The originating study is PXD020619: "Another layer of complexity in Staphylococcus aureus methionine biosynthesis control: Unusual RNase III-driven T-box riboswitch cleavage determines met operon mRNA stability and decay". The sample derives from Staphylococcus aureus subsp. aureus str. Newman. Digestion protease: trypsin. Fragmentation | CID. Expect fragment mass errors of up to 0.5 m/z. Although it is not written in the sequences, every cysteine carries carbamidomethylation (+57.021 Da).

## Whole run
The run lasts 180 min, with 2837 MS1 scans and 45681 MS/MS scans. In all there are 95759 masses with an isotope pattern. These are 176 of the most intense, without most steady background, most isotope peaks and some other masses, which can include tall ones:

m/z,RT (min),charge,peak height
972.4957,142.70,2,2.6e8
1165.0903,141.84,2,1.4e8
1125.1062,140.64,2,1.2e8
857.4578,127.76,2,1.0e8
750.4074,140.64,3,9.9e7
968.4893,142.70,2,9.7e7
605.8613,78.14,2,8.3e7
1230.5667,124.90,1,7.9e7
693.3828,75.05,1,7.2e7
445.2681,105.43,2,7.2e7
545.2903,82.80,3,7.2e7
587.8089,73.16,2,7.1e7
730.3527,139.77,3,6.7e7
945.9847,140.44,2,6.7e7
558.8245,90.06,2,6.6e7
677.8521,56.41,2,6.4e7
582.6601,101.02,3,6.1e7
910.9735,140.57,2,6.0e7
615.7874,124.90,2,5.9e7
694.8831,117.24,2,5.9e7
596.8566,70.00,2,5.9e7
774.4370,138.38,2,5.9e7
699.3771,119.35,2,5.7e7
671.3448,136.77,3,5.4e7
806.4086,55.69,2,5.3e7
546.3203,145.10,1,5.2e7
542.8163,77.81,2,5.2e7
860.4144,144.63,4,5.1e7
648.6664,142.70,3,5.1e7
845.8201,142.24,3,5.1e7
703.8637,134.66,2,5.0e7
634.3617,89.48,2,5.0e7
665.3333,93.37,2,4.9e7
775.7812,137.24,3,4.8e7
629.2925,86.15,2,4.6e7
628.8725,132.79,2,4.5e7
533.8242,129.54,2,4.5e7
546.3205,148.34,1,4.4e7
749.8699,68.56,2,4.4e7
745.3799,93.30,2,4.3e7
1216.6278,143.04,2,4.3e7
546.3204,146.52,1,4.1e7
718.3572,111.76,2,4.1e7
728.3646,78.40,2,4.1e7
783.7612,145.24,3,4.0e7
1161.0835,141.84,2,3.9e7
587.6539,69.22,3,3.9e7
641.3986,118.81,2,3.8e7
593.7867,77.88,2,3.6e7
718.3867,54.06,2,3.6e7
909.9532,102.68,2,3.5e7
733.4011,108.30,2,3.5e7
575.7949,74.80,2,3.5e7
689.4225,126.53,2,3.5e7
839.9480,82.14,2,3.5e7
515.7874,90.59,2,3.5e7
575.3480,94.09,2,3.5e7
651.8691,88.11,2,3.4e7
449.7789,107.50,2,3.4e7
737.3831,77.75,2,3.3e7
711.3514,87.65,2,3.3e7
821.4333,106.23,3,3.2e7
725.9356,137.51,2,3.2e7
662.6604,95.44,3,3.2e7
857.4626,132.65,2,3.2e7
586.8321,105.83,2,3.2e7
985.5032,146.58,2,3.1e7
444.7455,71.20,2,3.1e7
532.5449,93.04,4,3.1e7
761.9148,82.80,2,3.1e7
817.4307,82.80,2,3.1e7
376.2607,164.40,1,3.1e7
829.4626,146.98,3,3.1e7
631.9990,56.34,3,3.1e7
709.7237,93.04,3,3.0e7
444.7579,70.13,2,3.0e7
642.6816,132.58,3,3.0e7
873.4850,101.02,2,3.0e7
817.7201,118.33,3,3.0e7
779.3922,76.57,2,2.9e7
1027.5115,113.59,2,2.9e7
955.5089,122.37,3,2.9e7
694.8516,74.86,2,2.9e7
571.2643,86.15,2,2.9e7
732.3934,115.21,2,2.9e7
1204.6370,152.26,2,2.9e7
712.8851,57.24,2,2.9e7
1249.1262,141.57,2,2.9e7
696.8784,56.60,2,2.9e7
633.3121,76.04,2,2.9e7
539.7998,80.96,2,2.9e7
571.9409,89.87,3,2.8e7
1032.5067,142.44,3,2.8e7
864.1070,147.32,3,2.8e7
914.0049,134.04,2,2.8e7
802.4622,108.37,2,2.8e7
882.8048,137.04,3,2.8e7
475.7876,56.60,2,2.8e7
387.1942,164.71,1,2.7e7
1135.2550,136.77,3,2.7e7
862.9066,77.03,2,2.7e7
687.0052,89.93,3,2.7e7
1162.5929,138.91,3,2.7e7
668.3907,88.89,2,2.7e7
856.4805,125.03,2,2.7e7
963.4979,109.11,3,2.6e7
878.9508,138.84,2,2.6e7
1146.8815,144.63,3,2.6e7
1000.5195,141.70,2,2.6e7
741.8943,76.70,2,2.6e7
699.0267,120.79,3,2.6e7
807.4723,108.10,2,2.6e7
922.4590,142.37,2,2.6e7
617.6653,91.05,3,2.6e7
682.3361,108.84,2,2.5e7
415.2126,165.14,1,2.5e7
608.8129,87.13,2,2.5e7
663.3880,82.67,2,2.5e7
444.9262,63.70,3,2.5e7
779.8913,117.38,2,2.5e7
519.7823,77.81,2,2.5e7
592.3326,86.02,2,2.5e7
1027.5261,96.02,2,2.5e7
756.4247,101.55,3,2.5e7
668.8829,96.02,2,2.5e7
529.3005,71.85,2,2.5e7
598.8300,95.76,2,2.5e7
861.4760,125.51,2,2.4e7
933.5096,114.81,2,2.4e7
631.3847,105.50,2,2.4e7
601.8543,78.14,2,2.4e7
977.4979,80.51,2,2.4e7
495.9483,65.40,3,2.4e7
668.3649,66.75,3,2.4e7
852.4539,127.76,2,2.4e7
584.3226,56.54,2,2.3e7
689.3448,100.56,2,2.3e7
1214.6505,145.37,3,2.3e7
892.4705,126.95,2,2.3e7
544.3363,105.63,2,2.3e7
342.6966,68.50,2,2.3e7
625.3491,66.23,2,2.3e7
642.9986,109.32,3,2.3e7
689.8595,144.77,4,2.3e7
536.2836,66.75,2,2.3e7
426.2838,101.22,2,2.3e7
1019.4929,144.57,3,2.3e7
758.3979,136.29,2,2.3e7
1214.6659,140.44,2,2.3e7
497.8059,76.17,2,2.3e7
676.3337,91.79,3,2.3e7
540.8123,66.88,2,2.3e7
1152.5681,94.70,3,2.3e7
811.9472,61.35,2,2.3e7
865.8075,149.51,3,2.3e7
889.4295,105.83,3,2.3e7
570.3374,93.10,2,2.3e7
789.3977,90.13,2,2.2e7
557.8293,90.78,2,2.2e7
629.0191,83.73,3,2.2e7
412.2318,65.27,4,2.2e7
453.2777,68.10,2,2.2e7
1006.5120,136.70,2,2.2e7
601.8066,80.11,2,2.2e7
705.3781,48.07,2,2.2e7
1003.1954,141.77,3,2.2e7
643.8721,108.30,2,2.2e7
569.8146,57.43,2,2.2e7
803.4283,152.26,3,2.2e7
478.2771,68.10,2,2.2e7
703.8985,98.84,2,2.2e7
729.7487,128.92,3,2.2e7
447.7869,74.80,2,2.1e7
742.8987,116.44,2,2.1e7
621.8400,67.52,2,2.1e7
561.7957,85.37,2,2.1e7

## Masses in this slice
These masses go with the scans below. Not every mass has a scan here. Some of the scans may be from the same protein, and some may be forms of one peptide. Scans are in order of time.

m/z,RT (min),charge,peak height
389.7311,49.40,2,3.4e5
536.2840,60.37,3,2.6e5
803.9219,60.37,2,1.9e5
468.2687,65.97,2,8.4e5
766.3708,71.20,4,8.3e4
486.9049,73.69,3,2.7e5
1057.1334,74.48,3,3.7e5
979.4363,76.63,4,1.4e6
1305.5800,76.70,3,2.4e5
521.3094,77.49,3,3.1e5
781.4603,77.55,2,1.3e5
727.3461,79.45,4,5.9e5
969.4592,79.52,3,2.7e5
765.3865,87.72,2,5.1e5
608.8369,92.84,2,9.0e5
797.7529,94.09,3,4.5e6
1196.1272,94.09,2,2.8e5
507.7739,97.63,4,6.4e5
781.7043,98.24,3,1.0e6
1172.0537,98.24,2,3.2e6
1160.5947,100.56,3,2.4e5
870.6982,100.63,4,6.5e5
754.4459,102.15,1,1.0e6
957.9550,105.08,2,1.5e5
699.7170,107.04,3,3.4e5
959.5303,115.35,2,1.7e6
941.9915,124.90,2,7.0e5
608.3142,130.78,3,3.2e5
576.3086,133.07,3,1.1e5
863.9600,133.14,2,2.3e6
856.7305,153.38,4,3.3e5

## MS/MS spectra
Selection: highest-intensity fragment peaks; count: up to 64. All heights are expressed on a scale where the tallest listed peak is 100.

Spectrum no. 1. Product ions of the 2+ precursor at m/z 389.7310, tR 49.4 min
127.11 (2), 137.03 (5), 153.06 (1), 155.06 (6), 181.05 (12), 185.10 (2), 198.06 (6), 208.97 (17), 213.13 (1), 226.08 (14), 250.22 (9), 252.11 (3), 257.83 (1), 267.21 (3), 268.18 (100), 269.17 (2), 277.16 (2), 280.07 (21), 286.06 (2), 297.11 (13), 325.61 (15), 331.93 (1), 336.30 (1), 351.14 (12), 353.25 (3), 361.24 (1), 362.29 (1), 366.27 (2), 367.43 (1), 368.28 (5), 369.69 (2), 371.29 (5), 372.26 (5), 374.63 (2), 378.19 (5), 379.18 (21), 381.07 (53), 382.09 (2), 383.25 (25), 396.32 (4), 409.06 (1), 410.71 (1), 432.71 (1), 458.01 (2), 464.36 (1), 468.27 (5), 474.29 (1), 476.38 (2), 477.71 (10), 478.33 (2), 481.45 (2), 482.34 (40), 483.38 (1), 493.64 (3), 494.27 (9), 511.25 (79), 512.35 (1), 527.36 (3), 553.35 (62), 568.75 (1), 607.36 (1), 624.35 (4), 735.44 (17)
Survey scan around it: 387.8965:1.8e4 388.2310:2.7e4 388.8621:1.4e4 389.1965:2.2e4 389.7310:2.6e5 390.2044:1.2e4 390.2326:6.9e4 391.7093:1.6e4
What each peak is:
* 155.06 = y1 +K[+8.0142]
* 511.25 = y4 +NEL
* 624.35 = b6
* 137.03 = y1-H2O
* 379.18 = y3-H2O
* 250.22 = y2-H2O or b3-H2O
* 268.18 = y2 or b3
* 494.27 = y4-NH3 or b5-NH3
* 381.07 = precursor-H2O²⁺
* 512.35 = y4 13C
Suggested sequence: AVPNELK[+8.0142] [85%]
Source protein: Glycine cleavage system H protein (gcvH, A6QFB6)

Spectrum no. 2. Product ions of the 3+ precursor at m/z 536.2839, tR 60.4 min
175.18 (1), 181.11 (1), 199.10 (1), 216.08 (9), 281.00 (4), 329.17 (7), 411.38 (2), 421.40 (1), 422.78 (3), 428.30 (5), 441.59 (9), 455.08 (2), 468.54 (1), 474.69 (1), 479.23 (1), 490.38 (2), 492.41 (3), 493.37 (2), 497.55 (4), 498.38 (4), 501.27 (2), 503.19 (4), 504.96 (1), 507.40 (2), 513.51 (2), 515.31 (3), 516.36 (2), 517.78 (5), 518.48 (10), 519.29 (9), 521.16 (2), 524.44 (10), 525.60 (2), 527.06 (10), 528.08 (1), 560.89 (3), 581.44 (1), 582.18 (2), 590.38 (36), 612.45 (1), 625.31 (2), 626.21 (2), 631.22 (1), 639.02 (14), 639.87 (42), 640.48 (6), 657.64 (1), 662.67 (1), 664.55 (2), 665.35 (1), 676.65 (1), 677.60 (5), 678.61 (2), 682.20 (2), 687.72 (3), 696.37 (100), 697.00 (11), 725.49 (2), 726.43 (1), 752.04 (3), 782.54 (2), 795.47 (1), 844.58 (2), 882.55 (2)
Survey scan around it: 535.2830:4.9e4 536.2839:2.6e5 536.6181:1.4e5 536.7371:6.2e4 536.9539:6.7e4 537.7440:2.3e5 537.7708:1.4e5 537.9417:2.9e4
What each peak is:
* 882.55 = y8
* 441.59 = y8²⁺
* 498.38 = y9²⁺ +I
* 590.38 = y11²⁺ +IA
* 639.87 = y12²⁺ +V
* 696.37 = y13²⁺ +L
* 216.08 = b2 +SQ
* 329.17 = b3 +L
* 428.30 = b4 +V
* 782.54 = b8
* 524.44 = b5-NH3
* 525.60 = b5-NH3 13C
Suggested sequence: SQLVIAIGCTGGQHR[+10.0083] [99%]
Source protein: Nucleotide-binding protein NWMN_0733 (NWMN_0733, A6QF73)

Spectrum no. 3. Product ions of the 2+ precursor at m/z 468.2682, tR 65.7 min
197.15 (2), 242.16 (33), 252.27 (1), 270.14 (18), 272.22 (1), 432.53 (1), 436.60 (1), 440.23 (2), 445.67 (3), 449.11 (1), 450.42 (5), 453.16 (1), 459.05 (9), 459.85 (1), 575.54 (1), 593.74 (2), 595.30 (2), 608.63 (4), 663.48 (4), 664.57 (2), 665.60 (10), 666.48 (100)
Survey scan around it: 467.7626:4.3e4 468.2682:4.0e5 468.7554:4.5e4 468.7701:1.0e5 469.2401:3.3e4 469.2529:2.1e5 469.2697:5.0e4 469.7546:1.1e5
What each peak is:
* 595.30 = y5
* 666.48 = y6 +A
* 270.14 = b3 +VGI
* 242.16 = a3
* 459.05 = precursor-H2O²⁺
Suggested sequence: VGIALYGSR [55%]
Source protein: Alanine racemase 2 (alr2, P63482), if the peptide is right

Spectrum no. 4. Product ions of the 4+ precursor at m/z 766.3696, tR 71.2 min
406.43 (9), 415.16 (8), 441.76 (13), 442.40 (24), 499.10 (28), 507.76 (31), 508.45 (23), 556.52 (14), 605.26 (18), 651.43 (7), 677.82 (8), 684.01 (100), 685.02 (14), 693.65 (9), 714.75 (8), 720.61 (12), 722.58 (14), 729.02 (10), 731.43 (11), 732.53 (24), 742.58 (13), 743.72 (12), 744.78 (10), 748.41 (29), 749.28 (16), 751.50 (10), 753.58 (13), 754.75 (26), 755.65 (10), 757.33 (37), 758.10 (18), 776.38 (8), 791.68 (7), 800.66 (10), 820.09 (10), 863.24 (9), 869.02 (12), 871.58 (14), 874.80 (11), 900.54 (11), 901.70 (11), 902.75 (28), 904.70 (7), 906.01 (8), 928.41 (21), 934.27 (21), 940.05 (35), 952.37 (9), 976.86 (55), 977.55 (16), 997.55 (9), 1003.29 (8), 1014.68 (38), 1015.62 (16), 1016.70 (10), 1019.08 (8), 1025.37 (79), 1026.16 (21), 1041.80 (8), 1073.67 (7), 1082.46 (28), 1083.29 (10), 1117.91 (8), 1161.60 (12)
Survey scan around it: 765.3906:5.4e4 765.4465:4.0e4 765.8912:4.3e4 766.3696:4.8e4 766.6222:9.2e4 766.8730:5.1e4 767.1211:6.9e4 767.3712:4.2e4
What each peak is:
* 776.38 = y8
* 904.70 = y9 +Q
* 1041.80 = y10 +H
* 732.53 = y14²⁺
* 871.58 = y16²⁺ +YD
* 928.41 = y17²⁺ +L
* 976.86 = y18²⁺ +P
* 651.43 = y18³⁺
* 1025.37 = y19²⁺ +P
* 684.01 = y19³⁺
* 1082.46 = y20²⁺ +N
* 1117.91 = y21²⁺ +A
* 874.80 = y24³⁺ +YHS
* 442.40 = b4
* 742.58 = b6 +YH
* 900.54 = b8 +SA
* 1014.68 = b9 +N
* 507.76 = b9²⁺
* 556.52 = b10²⁺ +P
* 800.66 = b14²⁺
* 940.05 = b26³⁺
* 997.55 = b9-NH3
* 791.68 = b14-H2O²⁺
* 605.26 = b5 or b11²⁺
* 1015.62 = b9 13C
Suggested sequence: RGVEYHSANPPLYDSSTFHQTSLGGDVK [99%]
Source protein: cysteine-S-conjugate beta-lyase (NWMN_0350, A0A0H3K6W7)

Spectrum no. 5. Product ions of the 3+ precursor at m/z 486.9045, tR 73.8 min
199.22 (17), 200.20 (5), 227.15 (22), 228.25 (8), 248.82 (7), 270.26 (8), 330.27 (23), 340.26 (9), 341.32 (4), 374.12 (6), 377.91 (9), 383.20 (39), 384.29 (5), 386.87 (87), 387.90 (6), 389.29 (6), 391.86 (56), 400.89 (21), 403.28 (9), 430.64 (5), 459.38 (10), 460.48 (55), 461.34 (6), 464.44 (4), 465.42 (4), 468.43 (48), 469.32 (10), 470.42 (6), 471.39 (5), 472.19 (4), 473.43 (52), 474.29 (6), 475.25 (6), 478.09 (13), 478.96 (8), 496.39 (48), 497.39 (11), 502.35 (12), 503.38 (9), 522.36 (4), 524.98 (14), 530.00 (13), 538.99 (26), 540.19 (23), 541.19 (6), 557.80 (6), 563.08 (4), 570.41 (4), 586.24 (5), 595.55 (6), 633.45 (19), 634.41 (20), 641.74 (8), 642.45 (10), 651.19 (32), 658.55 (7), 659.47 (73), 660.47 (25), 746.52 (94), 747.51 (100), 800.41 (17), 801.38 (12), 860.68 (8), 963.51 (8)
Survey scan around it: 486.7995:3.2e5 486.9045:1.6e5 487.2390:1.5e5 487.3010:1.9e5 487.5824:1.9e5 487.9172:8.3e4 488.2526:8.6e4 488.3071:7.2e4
What each peak is:
* 383.20 = y3 +LDK[+8.0142]
* 496.39 = y4 +L
* 248.82 = y4²⁺
* 659.47 = y5 +Y
* 330.27 = y5²⁺
* 460.48 = y7²⁺ +PY
* 651.19 = y10²⁺ +EHD
* 800.41 = b7
* 400.89 = b7²⁺
* 963.51 = b8 +Y
* 538.99 = b9²⁺ +L
* 595.55 = b10²⁺ +L
* 473.43 = b8-H2O²⁺
* 530.00 = b9-H2O²⁺
* 384.29 = y3 13C
* 497.39 = y4 13C
* 660.47 = y5 13C
Suggested sequence: GTEHDPYYLLDK[+8.0142] [99%]
Source protein: S-formylglutathione hydrolase (estA, A0A0H3KFB7)

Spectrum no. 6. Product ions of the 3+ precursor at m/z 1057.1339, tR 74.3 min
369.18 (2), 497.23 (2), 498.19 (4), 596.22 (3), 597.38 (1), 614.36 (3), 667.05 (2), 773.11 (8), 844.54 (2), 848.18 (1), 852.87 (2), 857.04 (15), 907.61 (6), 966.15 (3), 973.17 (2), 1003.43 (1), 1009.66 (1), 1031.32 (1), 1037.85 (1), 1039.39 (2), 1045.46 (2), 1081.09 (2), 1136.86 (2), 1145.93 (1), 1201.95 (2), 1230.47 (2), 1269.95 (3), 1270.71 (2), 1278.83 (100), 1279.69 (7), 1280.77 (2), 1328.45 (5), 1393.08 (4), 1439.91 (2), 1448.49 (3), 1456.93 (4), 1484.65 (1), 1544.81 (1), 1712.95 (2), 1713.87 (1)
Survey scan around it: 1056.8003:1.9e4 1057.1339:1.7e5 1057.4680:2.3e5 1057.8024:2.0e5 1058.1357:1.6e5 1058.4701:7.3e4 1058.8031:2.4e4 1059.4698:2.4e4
What each peak is:
* 773.11 = y13²⁺
* 1712.95 = y15 +PA
* 857.04 = y15²⁺
* 907.61 = y16²⁺ +T
* 1081.09 = y19²⁺ +SEM
* 1230.47 = y22²⁺ +GLQ
* 1278.83 = y23²⁺ +P
* 1393.08 = y25²⁺ +EV
* 1456.93 = y26²⁺ +Q
* 614.36 = b5
* 498.19 = b4-NH3
* 596.22 = b5-H2O
* 597.38 = b5-H2O 13C
* 1713.87 = y15 13C
Suggested sequence: QEQEVPGLQSEMTPAPDCGETSYQGHQR[+10.0083] [90%]
Source protein: Oxidoreductase, short chain dehydrogenase/reductase family protein (NWMN_2229, A0A0H3KEP6)

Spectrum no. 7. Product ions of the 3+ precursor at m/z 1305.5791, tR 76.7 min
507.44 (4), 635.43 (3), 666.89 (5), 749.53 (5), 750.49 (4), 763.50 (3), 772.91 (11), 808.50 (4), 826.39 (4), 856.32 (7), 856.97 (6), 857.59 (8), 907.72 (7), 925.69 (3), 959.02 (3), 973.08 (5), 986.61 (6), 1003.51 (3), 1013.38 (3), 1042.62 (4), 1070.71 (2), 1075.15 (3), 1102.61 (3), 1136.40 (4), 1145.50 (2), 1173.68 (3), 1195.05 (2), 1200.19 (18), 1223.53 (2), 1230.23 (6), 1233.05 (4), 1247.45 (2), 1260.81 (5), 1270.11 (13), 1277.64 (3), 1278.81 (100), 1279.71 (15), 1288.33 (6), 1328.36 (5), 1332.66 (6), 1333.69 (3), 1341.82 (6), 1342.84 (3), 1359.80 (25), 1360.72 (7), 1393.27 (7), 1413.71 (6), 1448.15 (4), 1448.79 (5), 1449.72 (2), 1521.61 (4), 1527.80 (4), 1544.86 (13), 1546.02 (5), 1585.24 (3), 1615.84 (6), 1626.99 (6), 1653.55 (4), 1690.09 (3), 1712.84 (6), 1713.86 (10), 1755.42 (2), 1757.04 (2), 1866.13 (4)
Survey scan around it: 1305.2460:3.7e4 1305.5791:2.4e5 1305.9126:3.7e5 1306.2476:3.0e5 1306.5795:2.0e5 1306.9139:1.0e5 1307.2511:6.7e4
Compared with scan 6, this peptide measures about 745.34 Da heavier. The peaks in common include that scan's y13²⁺, y15, y15²⁺, y22²⁺ and y23²⁺. Moved by the same mass: scan 6's b5 to 1359.80 (b11 here).
What each peak is:
* 507.44 = y4
* 635.43 = y5 +Q
* 1332.66 = y11
* 666.89 = y11²⁺
* 1544.86 = y13 +PD
* 772.91 = y13²⁺
* 1615.84 = y14 +A
* 808.50 = y14²⁺
* 1712.84 = y15 +P
* 856.97 = y15²⁺
* 973.08 = y17²⁺ +MT
* 1230.23 = y22²⁺
* 1278.81 = y23²⁺ +P
* 1328.36 = y24²⁺ +V
* 1585.24 = y28²⁺
* 1653.55 = y29²⁺ +K[+8.0142]
* 1200.19 = y31³⁺ +YE
* 1003.51 = b8
* 1260.81 = b10 +QE
* 1359.80 = b11 +V
* 1626.99 = b14 +PGL
* 1866.13 = b33²⁺
* 1527.80 = y13-NH3
* 1341.82 = b11-H2O
* 1042.62 = b18-H2O²⁺
* 1333.69 = y11 13C
* 1342.84 = b11-H2O 13C
* 1360.72 = b11 13C
* 1546.02 = y13 13C
Suggested sequence: TTDYEK[+8.0142]QEQEVPGLQSEMTPAPDCGETSYQGHQR[+10.0083] [99%]
Source protein: Oxidoreductase, short chain dehydrogenase/reductase family protein (NWMN_2229, A0A0H3KEP6)

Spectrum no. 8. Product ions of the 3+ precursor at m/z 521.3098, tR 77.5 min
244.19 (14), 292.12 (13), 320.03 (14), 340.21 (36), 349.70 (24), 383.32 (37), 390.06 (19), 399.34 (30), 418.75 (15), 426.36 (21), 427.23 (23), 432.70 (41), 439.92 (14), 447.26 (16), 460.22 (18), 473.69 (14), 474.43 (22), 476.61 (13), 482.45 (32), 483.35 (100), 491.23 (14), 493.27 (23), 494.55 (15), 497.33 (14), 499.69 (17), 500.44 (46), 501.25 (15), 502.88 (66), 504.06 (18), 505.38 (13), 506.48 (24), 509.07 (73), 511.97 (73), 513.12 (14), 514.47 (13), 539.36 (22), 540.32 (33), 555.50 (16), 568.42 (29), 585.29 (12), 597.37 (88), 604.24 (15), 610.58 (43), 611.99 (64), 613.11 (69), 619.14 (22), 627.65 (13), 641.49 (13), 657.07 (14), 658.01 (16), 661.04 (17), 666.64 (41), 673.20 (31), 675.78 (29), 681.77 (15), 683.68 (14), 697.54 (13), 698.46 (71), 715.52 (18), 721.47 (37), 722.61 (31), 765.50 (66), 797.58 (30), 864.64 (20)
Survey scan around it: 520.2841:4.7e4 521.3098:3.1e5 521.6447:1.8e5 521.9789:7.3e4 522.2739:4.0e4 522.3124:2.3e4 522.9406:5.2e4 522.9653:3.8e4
What each peak is:
* 340.21 = y4
* 427.23 = y5 +S
* 540.32 = y6 +L
* 597.37 = y7 +G
* 698.46 = y8 +T
* 349.70 = y8²⁺
* 797.58 = y9 +V
* 399.34 = y9²⁺
* 505.38 = y11²⁺ +LV
* 765.50 = b7
* 383.32 = b7²⁺
* 864.64 = b8 +V
* 432.70 = b8²⁺
* 483.35 = b9²⁺ +T
* 511.97 = b10²⁺ +G
* 568.42 = b11²⁺ +L
* 611.99 = b12²⁺ +S
* 474.43 = b9-H2O²⁺
Suggested sequence: SK[+8.0142]SELLVVTGLSGAGK[+8.0142] [99%]
Source protein: Nucleotide-binding protein NWMN_0733 (NWMN_0733, A6QF73)

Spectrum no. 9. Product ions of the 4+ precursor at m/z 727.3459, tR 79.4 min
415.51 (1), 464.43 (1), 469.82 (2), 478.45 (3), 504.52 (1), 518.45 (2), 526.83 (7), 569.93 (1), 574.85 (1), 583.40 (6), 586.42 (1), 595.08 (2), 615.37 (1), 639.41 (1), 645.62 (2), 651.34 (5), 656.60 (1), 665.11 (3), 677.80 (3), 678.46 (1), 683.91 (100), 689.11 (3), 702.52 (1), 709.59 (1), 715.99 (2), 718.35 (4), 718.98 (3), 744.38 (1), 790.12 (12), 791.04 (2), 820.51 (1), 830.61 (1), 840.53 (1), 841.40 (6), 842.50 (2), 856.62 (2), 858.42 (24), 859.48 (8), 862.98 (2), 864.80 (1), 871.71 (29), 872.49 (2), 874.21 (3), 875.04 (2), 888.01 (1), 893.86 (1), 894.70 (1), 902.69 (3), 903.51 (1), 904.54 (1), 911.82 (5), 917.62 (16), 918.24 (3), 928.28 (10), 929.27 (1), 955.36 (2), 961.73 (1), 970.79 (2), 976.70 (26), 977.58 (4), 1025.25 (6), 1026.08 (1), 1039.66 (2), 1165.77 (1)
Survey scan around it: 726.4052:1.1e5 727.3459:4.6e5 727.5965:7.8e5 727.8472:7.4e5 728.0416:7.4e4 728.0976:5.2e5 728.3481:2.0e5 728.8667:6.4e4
Relative to scan 4, the neutral mass is about 156.09 Da lighter. Shared peaks include that scan's y16²⁺, y17²⁺, y18²⁺, y19²⁺ and y19³⁺. Moved by the same mass, divided by the ion's charge: that scan's b9 to 858.42 (b8 here), b10²⁺ to 478.45 (b9²⁺ here).
What each peak is:
* 595.08 = y11²⁺
* 689.11 = y13²⁺ +ST
* 790.12 = y15²⁺ +DS
* 871.71 = y16²⁺ +Y
* 928.28 = y17²⁺ +L
* 976.70 = y18²⁺ +P
* 1025.25 = y19²⁺ +P
* 683.91 = y19³⁺
* 917.62 = y25³⁺
* 858.42 = b8
* 478.45 = b9²⁺ +P
* 583.40 = b11²⁺ +PL
* 665.11 = b12²⁺ +Y
* 841.40 = b8-NH3
* 842.50 = b8-NH3 13C
* 859.48 = b8 13C
Suggested sequence: GVEYHSANPPLYDSSTFHQTSLGGDVK [99%]
Source protein: cysteine-S-conjugate beta-lyase (NWMN_0350, A0A0H3K6W7)

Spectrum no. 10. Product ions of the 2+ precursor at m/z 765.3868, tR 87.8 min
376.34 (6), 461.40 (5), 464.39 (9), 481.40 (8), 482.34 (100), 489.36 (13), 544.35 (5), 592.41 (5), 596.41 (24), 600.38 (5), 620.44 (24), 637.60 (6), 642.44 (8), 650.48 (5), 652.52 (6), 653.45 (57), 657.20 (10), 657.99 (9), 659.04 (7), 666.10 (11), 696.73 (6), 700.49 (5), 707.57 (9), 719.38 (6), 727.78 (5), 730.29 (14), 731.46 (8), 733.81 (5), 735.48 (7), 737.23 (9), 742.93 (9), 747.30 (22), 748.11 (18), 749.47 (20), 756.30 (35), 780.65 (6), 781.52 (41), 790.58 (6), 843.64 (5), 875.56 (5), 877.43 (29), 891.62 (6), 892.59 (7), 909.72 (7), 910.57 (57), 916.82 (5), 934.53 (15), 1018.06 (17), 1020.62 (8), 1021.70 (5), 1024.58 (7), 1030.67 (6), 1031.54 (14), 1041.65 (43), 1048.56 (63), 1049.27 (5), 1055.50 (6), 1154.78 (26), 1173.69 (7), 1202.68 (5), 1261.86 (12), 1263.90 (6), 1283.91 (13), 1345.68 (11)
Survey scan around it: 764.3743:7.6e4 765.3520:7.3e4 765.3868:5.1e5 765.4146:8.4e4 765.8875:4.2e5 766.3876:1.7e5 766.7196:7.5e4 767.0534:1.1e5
What each peak is:
* 482.34 = y4
* 596.41 = y5 +N
* 653.45 = y6 +G
* 781.52 = y7 +Q
* 910.57 = y8 +E
* 1041.65 = y9 +M
* 1154.78 = y10 +L
* 1283.91 = y11 +E
* 642.44 = y11²⁺
* 376.34 = b3 +FVE
* 489.36 = b4 +L
* 620.44 = b5 +M
* 749.47 = b6 +E
* 877.43 = b7 +Q
* 934.53 = b8 +G
* 1048.56 = b9 +N
* 1345.68 = b12 +PSL
* 464.39 = y4-H2O
* 892.59 = y8-H2O
* 1024.58 = y9-NH3
* 1030.67 = b9-H2O
* 1031.54 = b9-NH3
* 461.40 = a4
* 592.41 = a5
* 1020.62 = a9
* 756.30 = precursor-H2O²⁺
Suggested sequence: FVELMEQGNPSLR[+10.0083] [99%]
Source protein: Nucleotide-binding protein NWMN_0733 (NWMN_0733, A6QF73)

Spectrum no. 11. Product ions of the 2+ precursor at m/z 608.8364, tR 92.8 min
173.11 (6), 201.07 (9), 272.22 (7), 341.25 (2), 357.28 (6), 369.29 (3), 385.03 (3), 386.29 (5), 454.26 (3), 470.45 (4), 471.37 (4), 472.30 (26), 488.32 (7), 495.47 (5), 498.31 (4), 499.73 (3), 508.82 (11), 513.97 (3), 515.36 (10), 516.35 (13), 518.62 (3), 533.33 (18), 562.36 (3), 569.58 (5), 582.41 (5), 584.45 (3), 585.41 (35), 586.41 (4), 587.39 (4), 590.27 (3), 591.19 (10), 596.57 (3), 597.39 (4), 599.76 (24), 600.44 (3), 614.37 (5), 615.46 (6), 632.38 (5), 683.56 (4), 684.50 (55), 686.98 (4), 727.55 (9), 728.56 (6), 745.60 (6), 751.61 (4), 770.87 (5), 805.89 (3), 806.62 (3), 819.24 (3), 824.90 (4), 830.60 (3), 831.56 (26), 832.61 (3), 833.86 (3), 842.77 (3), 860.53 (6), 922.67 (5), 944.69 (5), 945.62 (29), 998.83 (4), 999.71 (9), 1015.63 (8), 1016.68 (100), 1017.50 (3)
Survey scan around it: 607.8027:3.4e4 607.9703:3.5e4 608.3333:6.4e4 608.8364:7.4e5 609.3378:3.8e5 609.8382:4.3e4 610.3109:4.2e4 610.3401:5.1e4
What each peak is:
* 357.28 = y3 +TTK[+8.0142]
* 472.30 = y4 +D
* 585.41 = y5 +I
* 684.50 = y6 +V
* 831.56 = y7 +F
* 945.62 = y8 +N
* 1016.68 = y9 +A
* 508.82 = y9²⁺
* 201.07 = b2 +SI
* 272.22 = b3 +A
* 386.29 = b4 +N
* 533.33 = b5 +F
* 632.38 = b6 +V
* 745.60 = b7 +I
* 860.53 = b8 +D
* 454.26 = y4-H2O
* 369.29 = b4-NH3
* 515.36 = b5-H2O
* 516.35 = b5-NH3
* 614.37 = b6-H2O
* 615.46 = b6-NH3
* 727.55 = b7-H2O
* 173.11 = a2
* 599.76 = precursor-H2O²⁺
* 586.41 = y5 13C
* 1017.50 = y9 13C
Suggested sequence: SIANFVIDTTK[+8.0142] [99%]
Source protein: Nucleotide-binding protein NWMN_0733 (NWMN_0733, A6QF73)

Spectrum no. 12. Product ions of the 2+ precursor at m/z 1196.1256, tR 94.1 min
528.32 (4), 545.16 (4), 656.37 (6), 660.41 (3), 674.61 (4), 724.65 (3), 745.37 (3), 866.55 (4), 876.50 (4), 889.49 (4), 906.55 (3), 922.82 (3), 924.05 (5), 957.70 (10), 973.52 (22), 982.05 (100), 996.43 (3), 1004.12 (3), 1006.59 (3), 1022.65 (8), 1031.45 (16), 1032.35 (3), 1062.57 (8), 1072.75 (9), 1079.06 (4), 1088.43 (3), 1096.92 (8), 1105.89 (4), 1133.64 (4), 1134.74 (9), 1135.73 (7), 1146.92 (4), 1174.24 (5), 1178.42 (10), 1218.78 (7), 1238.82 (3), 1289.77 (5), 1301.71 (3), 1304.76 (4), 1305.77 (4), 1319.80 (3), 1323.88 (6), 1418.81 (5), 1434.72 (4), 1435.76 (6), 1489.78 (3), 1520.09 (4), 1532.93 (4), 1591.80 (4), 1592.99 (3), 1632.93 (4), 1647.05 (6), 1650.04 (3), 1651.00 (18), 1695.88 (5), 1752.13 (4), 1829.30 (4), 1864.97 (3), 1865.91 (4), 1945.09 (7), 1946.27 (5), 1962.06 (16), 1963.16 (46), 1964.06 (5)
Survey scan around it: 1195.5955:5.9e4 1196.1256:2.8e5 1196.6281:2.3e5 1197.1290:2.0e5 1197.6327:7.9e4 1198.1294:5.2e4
What each peak is:
* 674.61 = y5
* 957.70 = y8 +VIA
* 1072.75 = y9 +D
* 1323.88 = y11 +K[+8.0142]D
* 1651.00 = y14 +PTE
* 1752.13 = y15 +T
* 1963.16 = y17 +PN
* 982.05 = y17²⁺
* 1031.45 = y18²⁺ +V
* 1096.92 = y19²⁺ +M
* 1146.92 = y20²⁺ +V
* 1319.80 = b12
* 1647.05 = b15 +DVI
* 1062.57 = b19²⁺
* 1305.77 = y11-H2O
* 1632.93 = y14-H2O
* 1945.09 = y17-H2O
* 724.65 = b7-NH3
* 1301.71 = b12-H2O
* 1946.27 = y17-H2O 13C
* 1964.06 = y17 13C
Suggested sequence: VVMVPNTPTEK[+8.0142]DDVIAENYLK[+8.0142] [99%]
Source protein: Ribulose-5-phosphate reductase (tarJ, A0A0H3K5U9)

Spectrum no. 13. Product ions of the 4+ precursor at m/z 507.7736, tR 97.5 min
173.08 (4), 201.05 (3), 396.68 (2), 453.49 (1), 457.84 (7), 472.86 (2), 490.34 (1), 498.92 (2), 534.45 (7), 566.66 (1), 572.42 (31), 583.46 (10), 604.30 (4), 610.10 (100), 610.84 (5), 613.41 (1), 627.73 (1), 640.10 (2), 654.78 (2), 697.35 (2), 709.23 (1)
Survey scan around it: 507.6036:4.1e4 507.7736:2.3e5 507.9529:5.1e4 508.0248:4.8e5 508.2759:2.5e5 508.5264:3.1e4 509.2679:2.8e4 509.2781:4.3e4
What each peak is:
* 534.45 = y13³⁺
* 572.42 = y14³⁺ +N
* 610.10 = y15³⁺ +I
* 201.05 = b2 +SL
* 173.08 = a2
Suggested sequence: SLINAINDER[+10.0083]EHLSQIR[+10.0083] [30%]
Source protein: Nucleotide-binding protein NWMN_0733 (NWMN_0733, A6QF73), if the peptide is right

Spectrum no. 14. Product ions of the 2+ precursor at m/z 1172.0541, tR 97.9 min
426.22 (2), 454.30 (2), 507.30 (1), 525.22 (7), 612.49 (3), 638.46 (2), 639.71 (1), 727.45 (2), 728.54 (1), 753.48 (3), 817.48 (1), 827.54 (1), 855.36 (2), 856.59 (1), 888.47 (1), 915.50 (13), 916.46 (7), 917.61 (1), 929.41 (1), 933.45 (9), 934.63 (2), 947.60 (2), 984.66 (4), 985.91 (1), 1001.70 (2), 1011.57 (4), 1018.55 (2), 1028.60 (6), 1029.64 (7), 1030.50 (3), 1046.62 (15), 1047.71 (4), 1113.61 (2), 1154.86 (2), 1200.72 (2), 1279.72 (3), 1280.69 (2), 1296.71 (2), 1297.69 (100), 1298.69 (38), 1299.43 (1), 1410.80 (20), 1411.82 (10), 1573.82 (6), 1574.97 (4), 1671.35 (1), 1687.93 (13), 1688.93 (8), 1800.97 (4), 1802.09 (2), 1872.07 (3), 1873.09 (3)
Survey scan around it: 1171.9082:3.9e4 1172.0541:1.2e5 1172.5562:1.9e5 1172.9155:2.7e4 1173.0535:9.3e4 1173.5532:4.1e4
What each peak is:
* 612.49 = y5
* 727.45 = y6 +D
* 984.66 = y8 +EQ
* 1113.61 = y9 +E
* 1200.72 = y10 +S
* 1297.69 = y11 +P
* 1410.80 = y12 +L
* 1573.82 = y13 +Y
* 1687.93 = y14 +N
* 1800.97 = y15 +I
* 1872.07 = y16 +A
* 933.45 = b9
* 1046.62 = b10 +L
* 1279.72 = y11-H2O
* 454.30 = b5-H2O
* 525.22 = b6-H2O
* 638.46 = b7-H2O
* 753.48 = b8-NH3
* 915.50 = b9-H2O
* 1028.60 = b10-H2O
* 1029.64 = b10-NH3
* 934.63 = b9 13C
* 1030.50 = b10-NH3 13C
* 1047.71 = b10 13C
* 1298.69 = y11 13C
* 1411.82 = y12 13C
* 1574.97 = y13 13C
* 1688.93 = y14 13C
* 1802.09 = y15 13C
* 1873.09 = y16 13C
Suggested sequence: EGADVAINYLPSEEQDAQEVR[+10.0083] [99%]
Source protein: Oxidoreductase, short chain dehydrogenase/reductase family protein (NWMN_2229, A0A0H3KEP6)

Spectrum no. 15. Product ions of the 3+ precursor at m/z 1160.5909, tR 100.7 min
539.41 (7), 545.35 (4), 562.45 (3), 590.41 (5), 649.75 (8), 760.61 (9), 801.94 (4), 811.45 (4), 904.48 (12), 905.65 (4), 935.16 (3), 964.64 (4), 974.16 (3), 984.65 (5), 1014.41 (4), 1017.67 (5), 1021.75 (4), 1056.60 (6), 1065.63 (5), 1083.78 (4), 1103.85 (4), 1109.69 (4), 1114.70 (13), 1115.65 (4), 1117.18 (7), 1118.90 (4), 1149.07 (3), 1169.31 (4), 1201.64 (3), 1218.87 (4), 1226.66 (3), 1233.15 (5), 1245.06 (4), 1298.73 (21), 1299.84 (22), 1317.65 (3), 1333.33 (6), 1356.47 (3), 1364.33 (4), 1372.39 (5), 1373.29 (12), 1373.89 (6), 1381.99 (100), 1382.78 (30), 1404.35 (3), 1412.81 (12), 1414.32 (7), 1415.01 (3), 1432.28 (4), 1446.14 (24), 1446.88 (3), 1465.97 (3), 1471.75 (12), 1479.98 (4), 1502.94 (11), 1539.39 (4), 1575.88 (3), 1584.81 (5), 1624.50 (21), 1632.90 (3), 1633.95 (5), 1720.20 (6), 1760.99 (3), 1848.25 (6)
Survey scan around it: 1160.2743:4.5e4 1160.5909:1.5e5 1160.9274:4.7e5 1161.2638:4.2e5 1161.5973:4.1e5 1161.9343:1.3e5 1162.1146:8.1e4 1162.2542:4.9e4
What each peak is:
* 539.41 = y5
* 904.48 = y8 +LHD
* 1114.70 = y10 +PI
* 1201.64 = y11 +S
* 1298.73 = y12 +P
* 1412.81 = y13 +N
* 1575.88 = y14 +Y
* 1632.90 = y15 +G
* 1760.99 = y16 +Q
* 974.16 = y18²⁺ +SV
* 1169.31 = y22²⁺
* 1333.33 = y26²⁺
* 1381.99 = y27²⁺ +P
* 1446.14 = y28²⁺ +K
* 590.41 = b5
* 1446.88 = b14
* 1109.69 = y21-H2O²⁺
* 562.45 = a5
* 649.75 = y18³⁺ or y12²⁺
* 905.65 = y8 13C
* 1115.65 = y10 13C
Suggested sequence: ALEYLKPGASITTTSSVQGYNPSPILHDYAASK [99%]
Source protein: Oxidoreductase, short chain dehydrogenase/reductase family protein (NWMN_2229, A0A0H3KEP6)

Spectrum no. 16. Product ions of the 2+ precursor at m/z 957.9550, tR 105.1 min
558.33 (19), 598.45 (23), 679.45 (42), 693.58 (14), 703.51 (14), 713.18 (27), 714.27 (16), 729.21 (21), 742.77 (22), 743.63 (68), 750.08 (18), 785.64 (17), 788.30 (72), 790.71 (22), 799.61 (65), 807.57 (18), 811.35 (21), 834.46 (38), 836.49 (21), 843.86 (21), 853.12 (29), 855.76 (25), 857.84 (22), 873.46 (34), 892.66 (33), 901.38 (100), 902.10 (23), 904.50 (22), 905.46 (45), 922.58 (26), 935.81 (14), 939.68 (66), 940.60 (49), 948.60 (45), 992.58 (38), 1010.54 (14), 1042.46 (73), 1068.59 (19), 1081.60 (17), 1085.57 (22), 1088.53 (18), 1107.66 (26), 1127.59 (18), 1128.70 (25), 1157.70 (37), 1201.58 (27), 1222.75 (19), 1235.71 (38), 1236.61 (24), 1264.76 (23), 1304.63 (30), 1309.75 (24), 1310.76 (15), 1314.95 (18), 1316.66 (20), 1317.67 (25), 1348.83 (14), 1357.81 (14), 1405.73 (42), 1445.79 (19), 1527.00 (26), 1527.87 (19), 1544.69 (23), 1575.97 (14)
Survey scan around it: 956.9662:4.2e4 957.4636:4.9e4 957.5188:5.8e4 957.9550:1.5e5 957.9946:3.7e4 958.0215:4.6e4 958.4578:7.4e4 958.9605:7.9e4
What each peak is:
* 558.33 = y5
* 834.46 = y7 +FE
* 905.46 = y8 +A
* 1042.46 = y9 +H
* 1157.70 = y10 +D
* 1304.63 = y11 +F
* 1405.73 = y12 +T
* 703.51 = y12²⁺
* 788.30 = y14²⁺ +GL
* 853.12 = y15²⁺ +E
* 901.38 = y16²⁺ +P
* 873.46 = b8
* 1010.54 = b9 +H
* 1081.60 = b10 +A
* 1357.81 = b12 +FE
* 679.45 = b12²⁺
* 992.58 = b9-H2O
Suggested sequence: IPEGLTFDHAFECVGGR[+10.0083] [99%]
Source protein: Ribulose-5-phosphate reductase (tarJ, A0A0H3K5U9)

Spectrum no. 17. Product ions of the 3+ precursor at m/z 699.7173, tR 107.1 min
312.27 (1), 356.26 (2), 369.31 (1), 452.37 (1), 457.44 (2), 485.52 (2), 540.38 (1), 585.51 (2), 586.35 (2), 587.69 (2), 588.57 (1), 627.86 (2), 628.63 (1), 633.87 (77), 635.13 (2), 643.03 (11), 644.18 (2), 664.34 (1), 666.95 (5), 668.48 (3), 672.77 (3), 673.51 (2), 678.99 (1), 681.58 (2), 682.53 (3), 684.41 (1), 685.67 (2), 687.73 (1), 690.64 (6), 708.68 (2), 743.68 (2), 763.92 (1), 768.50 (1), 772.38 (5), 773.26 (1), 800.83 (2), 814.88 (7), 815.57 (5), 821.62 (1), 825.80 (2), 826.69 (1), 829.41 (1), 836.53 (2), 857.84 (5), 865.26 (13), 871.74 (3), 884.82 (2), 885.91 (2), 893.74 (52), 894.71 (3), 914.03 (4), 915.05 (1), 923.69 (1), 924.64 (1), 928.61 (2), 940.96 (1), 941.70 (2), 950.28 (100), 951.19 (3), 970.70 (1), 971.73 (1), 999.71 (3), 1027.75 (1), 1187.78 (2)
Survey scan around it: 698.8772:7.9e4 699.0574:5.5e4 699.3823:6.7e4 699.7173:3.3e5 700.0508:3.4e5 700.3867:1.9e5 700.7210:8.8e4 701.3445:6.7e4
What each peak is:
* 587.69 = y10²⁺
* 672.77 = y12²⁺ +GL
* 772.38 = y14²⁺ +QA
* 865.26 = y16²⁺ +GQ
* 893.74 = y17²⁺ +G
* 950.28 = y18²⁺ +I
* 633.87 = y18³⁺
* 999.71 = y19²⁺ +V
* 666.95 = y19³⁺
* 682.53 = b7
Suggested sequence: VVIGGQQAGLFGGPLYTFHK[+8.0142] [99%]
Source protein: Putative cysteine ligase BshC (bshC, A6QG77)

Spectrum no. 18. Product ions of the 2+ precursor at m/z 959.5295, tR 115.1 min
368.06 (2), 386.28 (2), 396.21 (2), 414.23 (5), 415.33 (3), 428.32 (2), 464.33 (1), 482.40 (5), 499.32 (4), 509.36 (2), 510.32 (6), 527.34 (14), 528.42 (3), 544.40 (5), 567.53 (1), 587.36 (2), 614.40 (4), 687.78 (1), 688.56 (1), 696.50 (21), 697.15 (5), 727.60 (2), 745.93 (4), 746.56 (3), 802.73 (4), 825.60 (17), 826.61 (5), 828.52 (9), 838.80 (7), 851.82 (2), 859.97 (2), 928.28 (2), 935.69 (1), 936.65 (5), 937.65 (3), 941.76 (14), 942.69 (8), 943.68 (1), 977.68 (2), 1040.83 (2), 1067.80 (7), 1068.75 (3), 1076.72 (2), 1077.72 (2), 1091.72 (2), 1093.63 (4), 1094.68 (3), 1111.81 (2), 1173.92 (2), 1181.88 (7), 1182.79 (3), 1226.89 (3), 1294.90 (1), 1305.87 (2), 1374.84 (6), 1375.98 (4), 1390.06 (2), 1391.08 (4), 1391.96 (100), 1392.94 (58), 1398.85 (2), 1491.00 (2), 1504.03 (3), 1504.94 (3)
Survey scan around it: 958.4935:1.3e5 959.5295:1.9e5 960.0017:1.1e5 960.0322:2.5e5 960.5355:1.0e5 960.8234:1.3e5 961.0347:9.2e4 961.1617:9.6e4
What each peak is:
* 415.33 = y3 +LFK[+8.0142]
* 544.40 = y4 +E
* 825.60 = y7 +PAL
* 1067.80 = y9 +NQ
* 1181.88 = y10 +N
* 1391.96 = y12 +PL
* 696.50 = y12²⁺
* 745.93 = y13²⁺ +V
* 838.80 = y15²⁺ +AN
* 428.32 = b4
* 527.34 = b5 +V
* 1093.63 = b10
* 936.65 = y8-NH3
* 510.32 = b5-NH3
* 1076.72 = b10-NH3
* 499.32 = a5
* 528.42 = b5 13C
* 826.61 = y7 13C
* 1068.75 = y9 13C
* 1077.72 = b10-NH3 13C
* 1094.68 = b10 13C
* 1182.79 = y10 13C
* 1392.94 = y12 13C
Suggested sequence: IEANVPLNNQPALELFK[+8.0142] [99%]
Source protein: Uncharacterized protein (NWMN_0626, A0A0H3KBD2)

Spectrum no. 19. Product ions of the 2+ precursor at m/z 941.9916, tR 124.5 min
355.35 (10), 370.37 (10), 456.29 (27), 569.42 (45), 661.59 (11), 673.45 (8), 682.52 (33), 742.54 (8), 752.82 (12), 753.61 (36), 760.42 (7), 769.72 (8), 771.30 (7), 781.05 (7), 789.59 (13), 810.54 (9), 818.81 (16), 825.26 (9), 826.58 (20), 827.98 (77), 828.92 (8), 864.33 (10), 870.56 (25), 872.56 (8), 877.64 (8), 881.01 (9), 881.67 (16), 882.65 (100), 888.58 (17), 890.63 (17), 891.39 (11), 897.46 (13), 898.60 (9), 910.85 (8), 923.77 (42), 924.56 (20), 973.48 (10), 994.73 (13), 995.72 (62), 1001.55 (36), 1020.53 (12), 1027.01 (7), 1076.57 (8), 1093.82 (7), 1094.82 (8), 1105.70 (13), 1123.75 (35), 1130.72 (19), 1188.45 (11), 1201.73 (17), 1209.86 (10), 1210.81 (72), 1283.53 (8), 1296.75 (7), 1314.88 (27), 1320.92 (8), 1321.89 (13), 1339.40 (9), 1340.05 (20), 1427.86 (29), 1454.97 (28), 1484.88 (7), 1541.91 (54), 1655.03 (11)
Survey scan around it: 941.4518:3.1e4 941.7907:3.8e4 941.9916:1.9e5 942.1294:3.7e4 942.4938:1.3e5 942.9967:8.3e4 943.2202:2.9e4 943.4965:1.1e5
What each peak is:
* 355.35 = y3 +AEK[+8.0142]
* 456.29 = y4 +T
* 569.42 = y5 +L
* 682.52 = y6 +L
* 753.61 = y7 +A
* 882.65 = y8 +E
* 995.72 = y9 +I
* 1123.75 = y10 +Q
* 1210.81 = y11 +S
* 1454.97 = y13 +DE
* 1541.91 = y14 +S
* 1655.03 = y15 +I
* 827.98 = y15²⁺
* 673.45 = b6
* 760.42 = b7 +S
* 888.58 = b8 +Q
* 1001.55 = b9 +I
* 1130.72 = b10 +E
* 1201.73 = b11 +A
* 1314.88 = b12 +L
* 1427.86 = b13 +L
* 1105.70 = y10-H2O
* 1321.89 = y12-H2O
* 661.59 = y12-H2O²⁺
* 742.54 = b7-H2O
* 870.56 = b8-H2O
* 1296.75 = b12-H2O
Suggested sequence: VEISDESQIEALLTAEK[+8.0142] [50%]; alternatively VEISDESQLEALLTAEK[+8.0142] [50%]
These differ only by I and L, which have the same mass.
Source protein: Glycine cleavage system H protein (gcvH, A6QFB6)

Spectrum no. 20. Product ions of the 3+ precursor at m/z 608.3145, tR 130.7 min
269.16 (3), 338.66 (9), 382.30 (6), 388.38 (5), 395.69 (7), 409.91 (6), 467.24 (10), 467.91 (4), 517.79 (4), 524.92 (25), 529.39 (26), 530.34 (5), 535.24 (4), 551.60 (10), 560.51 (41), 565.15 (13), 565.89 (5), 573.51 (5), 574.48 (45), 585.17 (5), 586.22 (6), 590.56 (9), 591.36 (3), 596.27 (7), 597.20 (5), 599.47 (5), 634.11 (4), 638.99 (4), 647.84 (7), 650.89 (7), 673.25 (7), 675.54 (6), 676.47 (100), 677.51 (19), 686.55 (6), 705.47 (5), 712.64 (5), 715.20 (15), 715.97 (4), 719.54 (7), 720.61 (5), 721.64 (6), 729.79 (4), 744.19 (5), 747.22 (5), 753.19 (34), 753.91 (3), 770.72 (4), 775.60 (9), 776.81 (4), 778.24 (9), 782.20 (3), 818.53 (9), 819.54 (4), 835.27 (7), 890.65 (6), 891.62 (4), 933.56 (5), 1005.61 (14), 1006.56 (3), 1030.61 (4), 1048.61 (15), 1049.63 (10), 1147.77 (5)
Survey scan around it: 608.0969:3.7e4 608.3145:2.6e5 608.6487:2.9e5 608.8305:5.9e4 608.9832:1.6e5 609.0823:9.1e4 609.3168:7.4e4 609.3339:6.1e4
What each peak is:
* 382.30 = y3 +INK[+8.0142]
* 529.39 = y4 +F
* 676.47 = y5 +F
* 338.66 = y5²⁺
* 775.60 = y6 +V
* 388.38 = y6²⁺
* 890.65 = y7 +D
* 1005.61 = y8 +D
* 719.54 = b6
* 818.53 = b7 +V
* 409.91 = b7²⁺
* 933.56 = b8 +D
* 467.24 = b8²⁺
* 1048.61 = b9 +D
* 524.92 = b9²⁺
* 1147.77 = b10 +V
* 574.48 = b10²⁺
* 721.64 = b12²⁺ +FF
* 778.24 = b13²⁺ +I
* 1030.61 = b9-H2O
* 530.34 = y4 13C
* 677.51 = y5 13C
* 819.54 = b7 13C
* 891.62 = y7 13C
* 1006.56 = y8 13C
* 1049.63 = b9 13C
Suggested sequence: LSHFSFVDDVFFINK[+8.0142] [99%]
Source protein: Ribulose-5-phosphate reductase (tarJ, A0A0H3K5U9)

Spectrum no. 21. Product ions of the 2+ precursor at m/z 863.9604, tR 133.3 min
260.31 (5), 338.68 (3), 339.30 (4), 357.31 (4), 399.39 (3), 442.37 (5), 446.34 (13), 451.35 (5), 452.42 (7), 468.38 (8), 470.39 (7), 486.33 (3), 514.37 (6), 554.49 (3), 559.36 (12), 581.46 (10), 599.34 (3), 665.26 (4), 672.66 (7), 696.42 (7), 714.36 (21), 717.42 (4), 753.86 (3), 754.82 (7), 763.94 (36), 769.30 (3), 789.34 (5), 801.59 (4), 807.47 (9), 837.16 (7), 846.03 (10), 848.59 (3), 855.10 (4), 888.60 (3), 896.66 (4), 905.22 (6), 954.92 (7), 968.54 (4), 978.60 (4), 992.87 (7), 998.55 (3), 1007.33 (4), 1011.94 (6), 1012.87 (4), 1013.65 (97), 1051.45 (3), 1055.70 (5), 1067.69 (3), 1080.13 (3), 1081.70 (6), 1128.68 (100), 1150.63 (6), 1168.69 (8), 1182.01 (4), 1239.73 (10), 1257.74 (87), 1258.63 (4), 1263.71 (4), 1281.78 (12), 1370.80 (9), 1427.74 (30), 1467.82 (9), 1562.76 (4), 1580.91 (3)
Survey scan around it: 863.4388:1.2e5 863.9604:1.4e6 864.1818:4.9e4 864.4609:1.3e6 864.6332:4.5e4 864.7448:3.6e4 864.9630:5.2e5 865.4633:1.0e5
What each peak is:
* 260.31 = y2 +IK
* 446.34 = y4 +AD
* 559.36 = y5 +I
* 672.66 = y6 +L
* 801.59 = y7 +E
* 1013.65 = y9 +PD
* 1128.68 = y10 +D
* 1257.74 = y11 +E
* 1370.80 = y12 +L
* 1427.74 = y13 +G
* 763.94 = y14²⁺ +V
* 807.47 = y15²⁺ +S
* 470.39 = b5
* 599.34 = b6 +E
* 714.36 = b7 +D
* 1055.70 = b10 +PDE
* 1168.69 = b11 +L
* 1281.78 = b12 +I
* 1467.82 = b14 +AD
* 1580.91 = b15 +I
* 1239.73 = y11-H2O
* 339.30 = b4-H2O
* 452.42 = b5-H2O
* 581.46 = b6-H2O
* 696.42 = b7-H2O
* 1150.63 = b11-H2O
* 1263.71 = b12-H2O
* 442.37 = a5
* 855.10 = precursor-H2O²⁺
* 1258.63 = y11 13C
Suggested sequence: LSVGLEDPDELIADIK [99%]
Source protein: cysteine-S-conjugate beta-lyase (NWMN_0350, A0A0H3K6W7)

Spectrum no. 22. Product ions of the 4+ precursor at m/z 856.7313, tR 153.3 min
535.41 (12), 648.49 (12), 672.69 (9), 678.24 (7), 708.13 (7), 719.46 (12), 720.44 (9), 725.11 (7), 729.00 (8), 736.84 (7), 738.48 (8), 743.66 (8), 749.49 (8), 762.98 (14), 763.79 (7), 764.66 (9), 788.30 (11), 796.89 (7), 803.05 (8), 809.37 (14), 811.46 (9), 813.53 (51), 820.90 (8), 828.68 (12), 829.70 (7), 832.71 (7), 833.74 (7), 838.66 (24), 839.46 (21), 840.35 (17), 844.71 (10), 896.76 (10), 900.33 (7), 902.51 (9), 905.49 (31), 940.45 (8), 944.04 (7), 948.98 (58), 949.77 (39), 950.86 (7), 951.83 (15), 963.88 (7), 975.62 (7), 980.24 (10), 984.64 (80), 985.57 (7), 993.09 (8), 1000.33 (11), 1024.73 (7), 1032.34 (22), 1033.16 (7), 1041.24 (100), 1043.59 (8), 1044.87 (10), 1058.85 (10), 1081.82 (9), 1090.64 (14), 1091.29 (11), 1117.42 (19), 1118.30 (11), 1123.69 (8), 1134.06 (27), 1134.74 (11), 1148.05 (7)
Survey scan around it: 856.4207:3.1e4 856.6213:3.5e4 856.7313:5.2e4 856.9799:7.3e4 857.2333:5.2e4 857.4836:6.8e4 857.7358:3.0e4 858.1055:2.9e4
What each peak is:
* 809.37 = y7
* 762.98 = y14²⁺
* 813.53 = y15²⁺ +T
* 905.49 = y17²⁺ +IA
* 948.98 = y18²⁺ +S
* 984.64 = y19²⁺ +A
* 1041.24 = y20²⁺ +I
* 1134.06 = y22²⁺ +SV
* 535.41 = b5
* 648.49 = b6 +I
* 719.46 = b7 +A
* 672.69 = b13²⁺
* 729.00 = b14²⁺ +I
* 764.66 = b15²⁺ +A
* 900.33 = b18²⁺ +SIA
* 1058.85 = b21²⁺ +TSE
Suggested sequence: LGK[+8.0142]VEIAPEVLSVIASIATSEVEGITGHFAELK[+8.0142] [90%]
Source protein: Uncharacterized protein (NWMN_1430, A0A0H3KGP0)

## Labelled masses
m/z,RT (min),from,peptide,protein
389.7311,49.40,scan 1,AVPNELK[+8.0142],gcvH
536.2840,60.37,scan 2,SQLVIAIGCTGGQHR[+10.0083],NWMN_0733
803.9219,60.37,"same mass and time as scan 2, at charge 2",SQLVIAIGCTGGQHR[+10.0083],NWMN_0733
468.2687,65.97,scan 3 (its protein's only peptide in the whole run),VGIALYGSR (uncertain),"alr2, if the peptide is right (rests on one peptide)"
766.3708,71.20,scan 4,RGVEYHSANPPLYDSSTFHQTSLGGDVK,cysteine-S-conjugate beta-lyase (A0A0H3K6W7)
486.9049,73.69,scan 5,GTEHDPYYLLDK[+8.0142],estA
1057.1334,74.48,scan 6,QEQEVPGLQSEMTPAPDCGETSYQGHQR[+10.0083],"Oxidoreductase, short chain dehydrogenase/reductase family protein (A0A0H3KEP6)"
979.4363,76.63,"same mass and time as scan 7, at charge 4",TTDYEK[+8.0142]QEQEVPGLQSEMTPAPDCGETSYQGHQR[+10.0083],"Oxidoreductase, short chain dehydrogenase/reductase family protein (A0A0H3KEP6)"
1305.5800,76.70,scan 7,TTDYEK[+8.0142]QEQEVPGLQSEMTPAPDCGETSYQGHQR[+10.0083],"Oxidoreductase, short chain dehydrogenase/reductase family protein (A0A0H3KEP6)"
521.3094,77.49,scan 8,SK[+8.0142]SELLVVTGLSGAGK[+8.0142],NWMN_0733
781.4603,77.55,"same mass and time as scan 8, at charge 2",SK[+8.0142]SELLVVTGLSGAGK[+8.0142],NWMN_0733
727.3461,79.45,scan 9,GVEYHSANPPLYDSSTFHQTSLGGDVK,cysteine-S-conjugate beta-lyase (A0A0H3K6W7)
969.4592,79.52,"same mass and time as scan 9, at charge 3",GVEYHSANPPLYDSSTFHQTSLGGDVK,cysteine-S-conjugate beta-lyase (A0A0H3K6W7)
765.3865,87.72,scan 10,FVELMEQGNPSLR[+10.0083],NWMN_0733
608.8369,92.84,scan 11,SIANFVIDTTK[+8.0142],NWMN_0733
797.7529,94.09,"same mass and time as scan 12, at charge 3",VVMVPNTPTEK[+8.0142]DDVIAENYLK[+8.0142],tarJ
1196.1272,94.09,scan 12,VVMVPNTPTEK[+8.0142]DDVIAENYLK[+8.0142],tarJ
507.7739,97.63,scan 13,SLINAINDER[+10.0083]EHLSQIR[+10.0083] (only a guess),"NWMN_0733, if the peptide is right"
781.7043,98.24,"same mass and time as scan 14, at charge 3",EGADVAINYLPSEEQDAQEVR[+10.0083],"Oxidoreductase, short chain dehydrogenase/reductase family protein (A0A0H3KEP6)"
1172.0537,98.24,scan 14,EGADVAINYLPSEEQDAQEVR[+10.0083],"Oxidoreductase, short chain dehydrogenase/reductase family protein (A0A0H3KEP6)"
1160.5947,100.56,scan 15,ALEYLKPGASITTTSSVQGYNPSPILHDYAASK,"Oxidoreductase, short chain dehydrogenase/reductase family protein (A0A0H3KEP6)"
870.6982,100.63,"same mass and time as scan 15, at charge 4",ALEYLKPGASITTTSSVQGYNPSPILHDYAASK,"Oxidoreductase, short chain dehydrogenase/reductase family protein (A0A0H3KEP6)"
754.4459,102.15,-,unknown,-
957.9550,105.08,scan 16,IPEGLTFDHAFECVGGR[+10.0083],tarJ
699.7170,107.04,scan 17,VVIGGQQAGLFGGPLYTFHK[+8.0142],bshC
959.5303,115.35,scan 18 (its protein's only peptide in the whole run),IEANVPLNNQPALELFK[+8.0142],Uncharacterized protein (A0A0H3KBD2) (rests on one peptide)
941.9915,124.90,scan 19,VEISDESQIEALLTAEK[+8.0142] (I or L uncertain),gcvH
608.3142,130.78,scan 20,LSHFSFVDDVFFINK[+8.0142],tarJ
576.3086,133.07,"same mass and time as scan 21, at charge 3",LSVGLEDPDELIADIK,cysteine-S-conjugate beta-lyase (A0A0H3K6W7)
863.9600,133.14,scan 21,LSVGLEDPDELIADIK,cysteine-S-conjugate beta-lyase (A0A0H3K6W7)
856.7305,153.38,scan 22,LGK[+8.0142]VEIAPEVLSVIASIATSEVEGITGHFAELK[+8.0142],Uncharacterized protein (A0A0H3KGP0)

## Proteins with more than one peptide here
- Scans 1 and 19: 2 peptides of Glycine cleavage system H protein (gcvH, A6QFB6). These scans cover residues 2-8 and 103-119 of its 126 residues.
- Scans 2, 8, 10 and 11: 4 peptides of Nucleotide-binding protein NWMN_0733 (NWMN_0733, A6QF73). These scans cover residues 9-24, 50-62, 143-153 and 254-268 of its 303 residues. Scan 13 may belong here too.
- Scans 4, 9 and 21: 3 peptides of cysteine-S-conjugate beta-lyase (NWMN_0350, A0A0H3K6W7). These scans cover residues 15-42 and 354-369 of its 386 residues.
- Scans 6, 7, 14 and 15: 4 peptides of Oxidoreductase, short chain dehydrogenase/reductase family protein (NWMN_2229, A0A0H3KEP6). These scans cover residues 12-45, 71-91 and 170-202 of its 293 residues.
- Scans 12, 16 and 20: 3 peptides of Ribulose-5-phosphate reductase (tarJ, A0A0H3K5U9). These scans cover residues 84-104 and 202-233 of its 341 residues.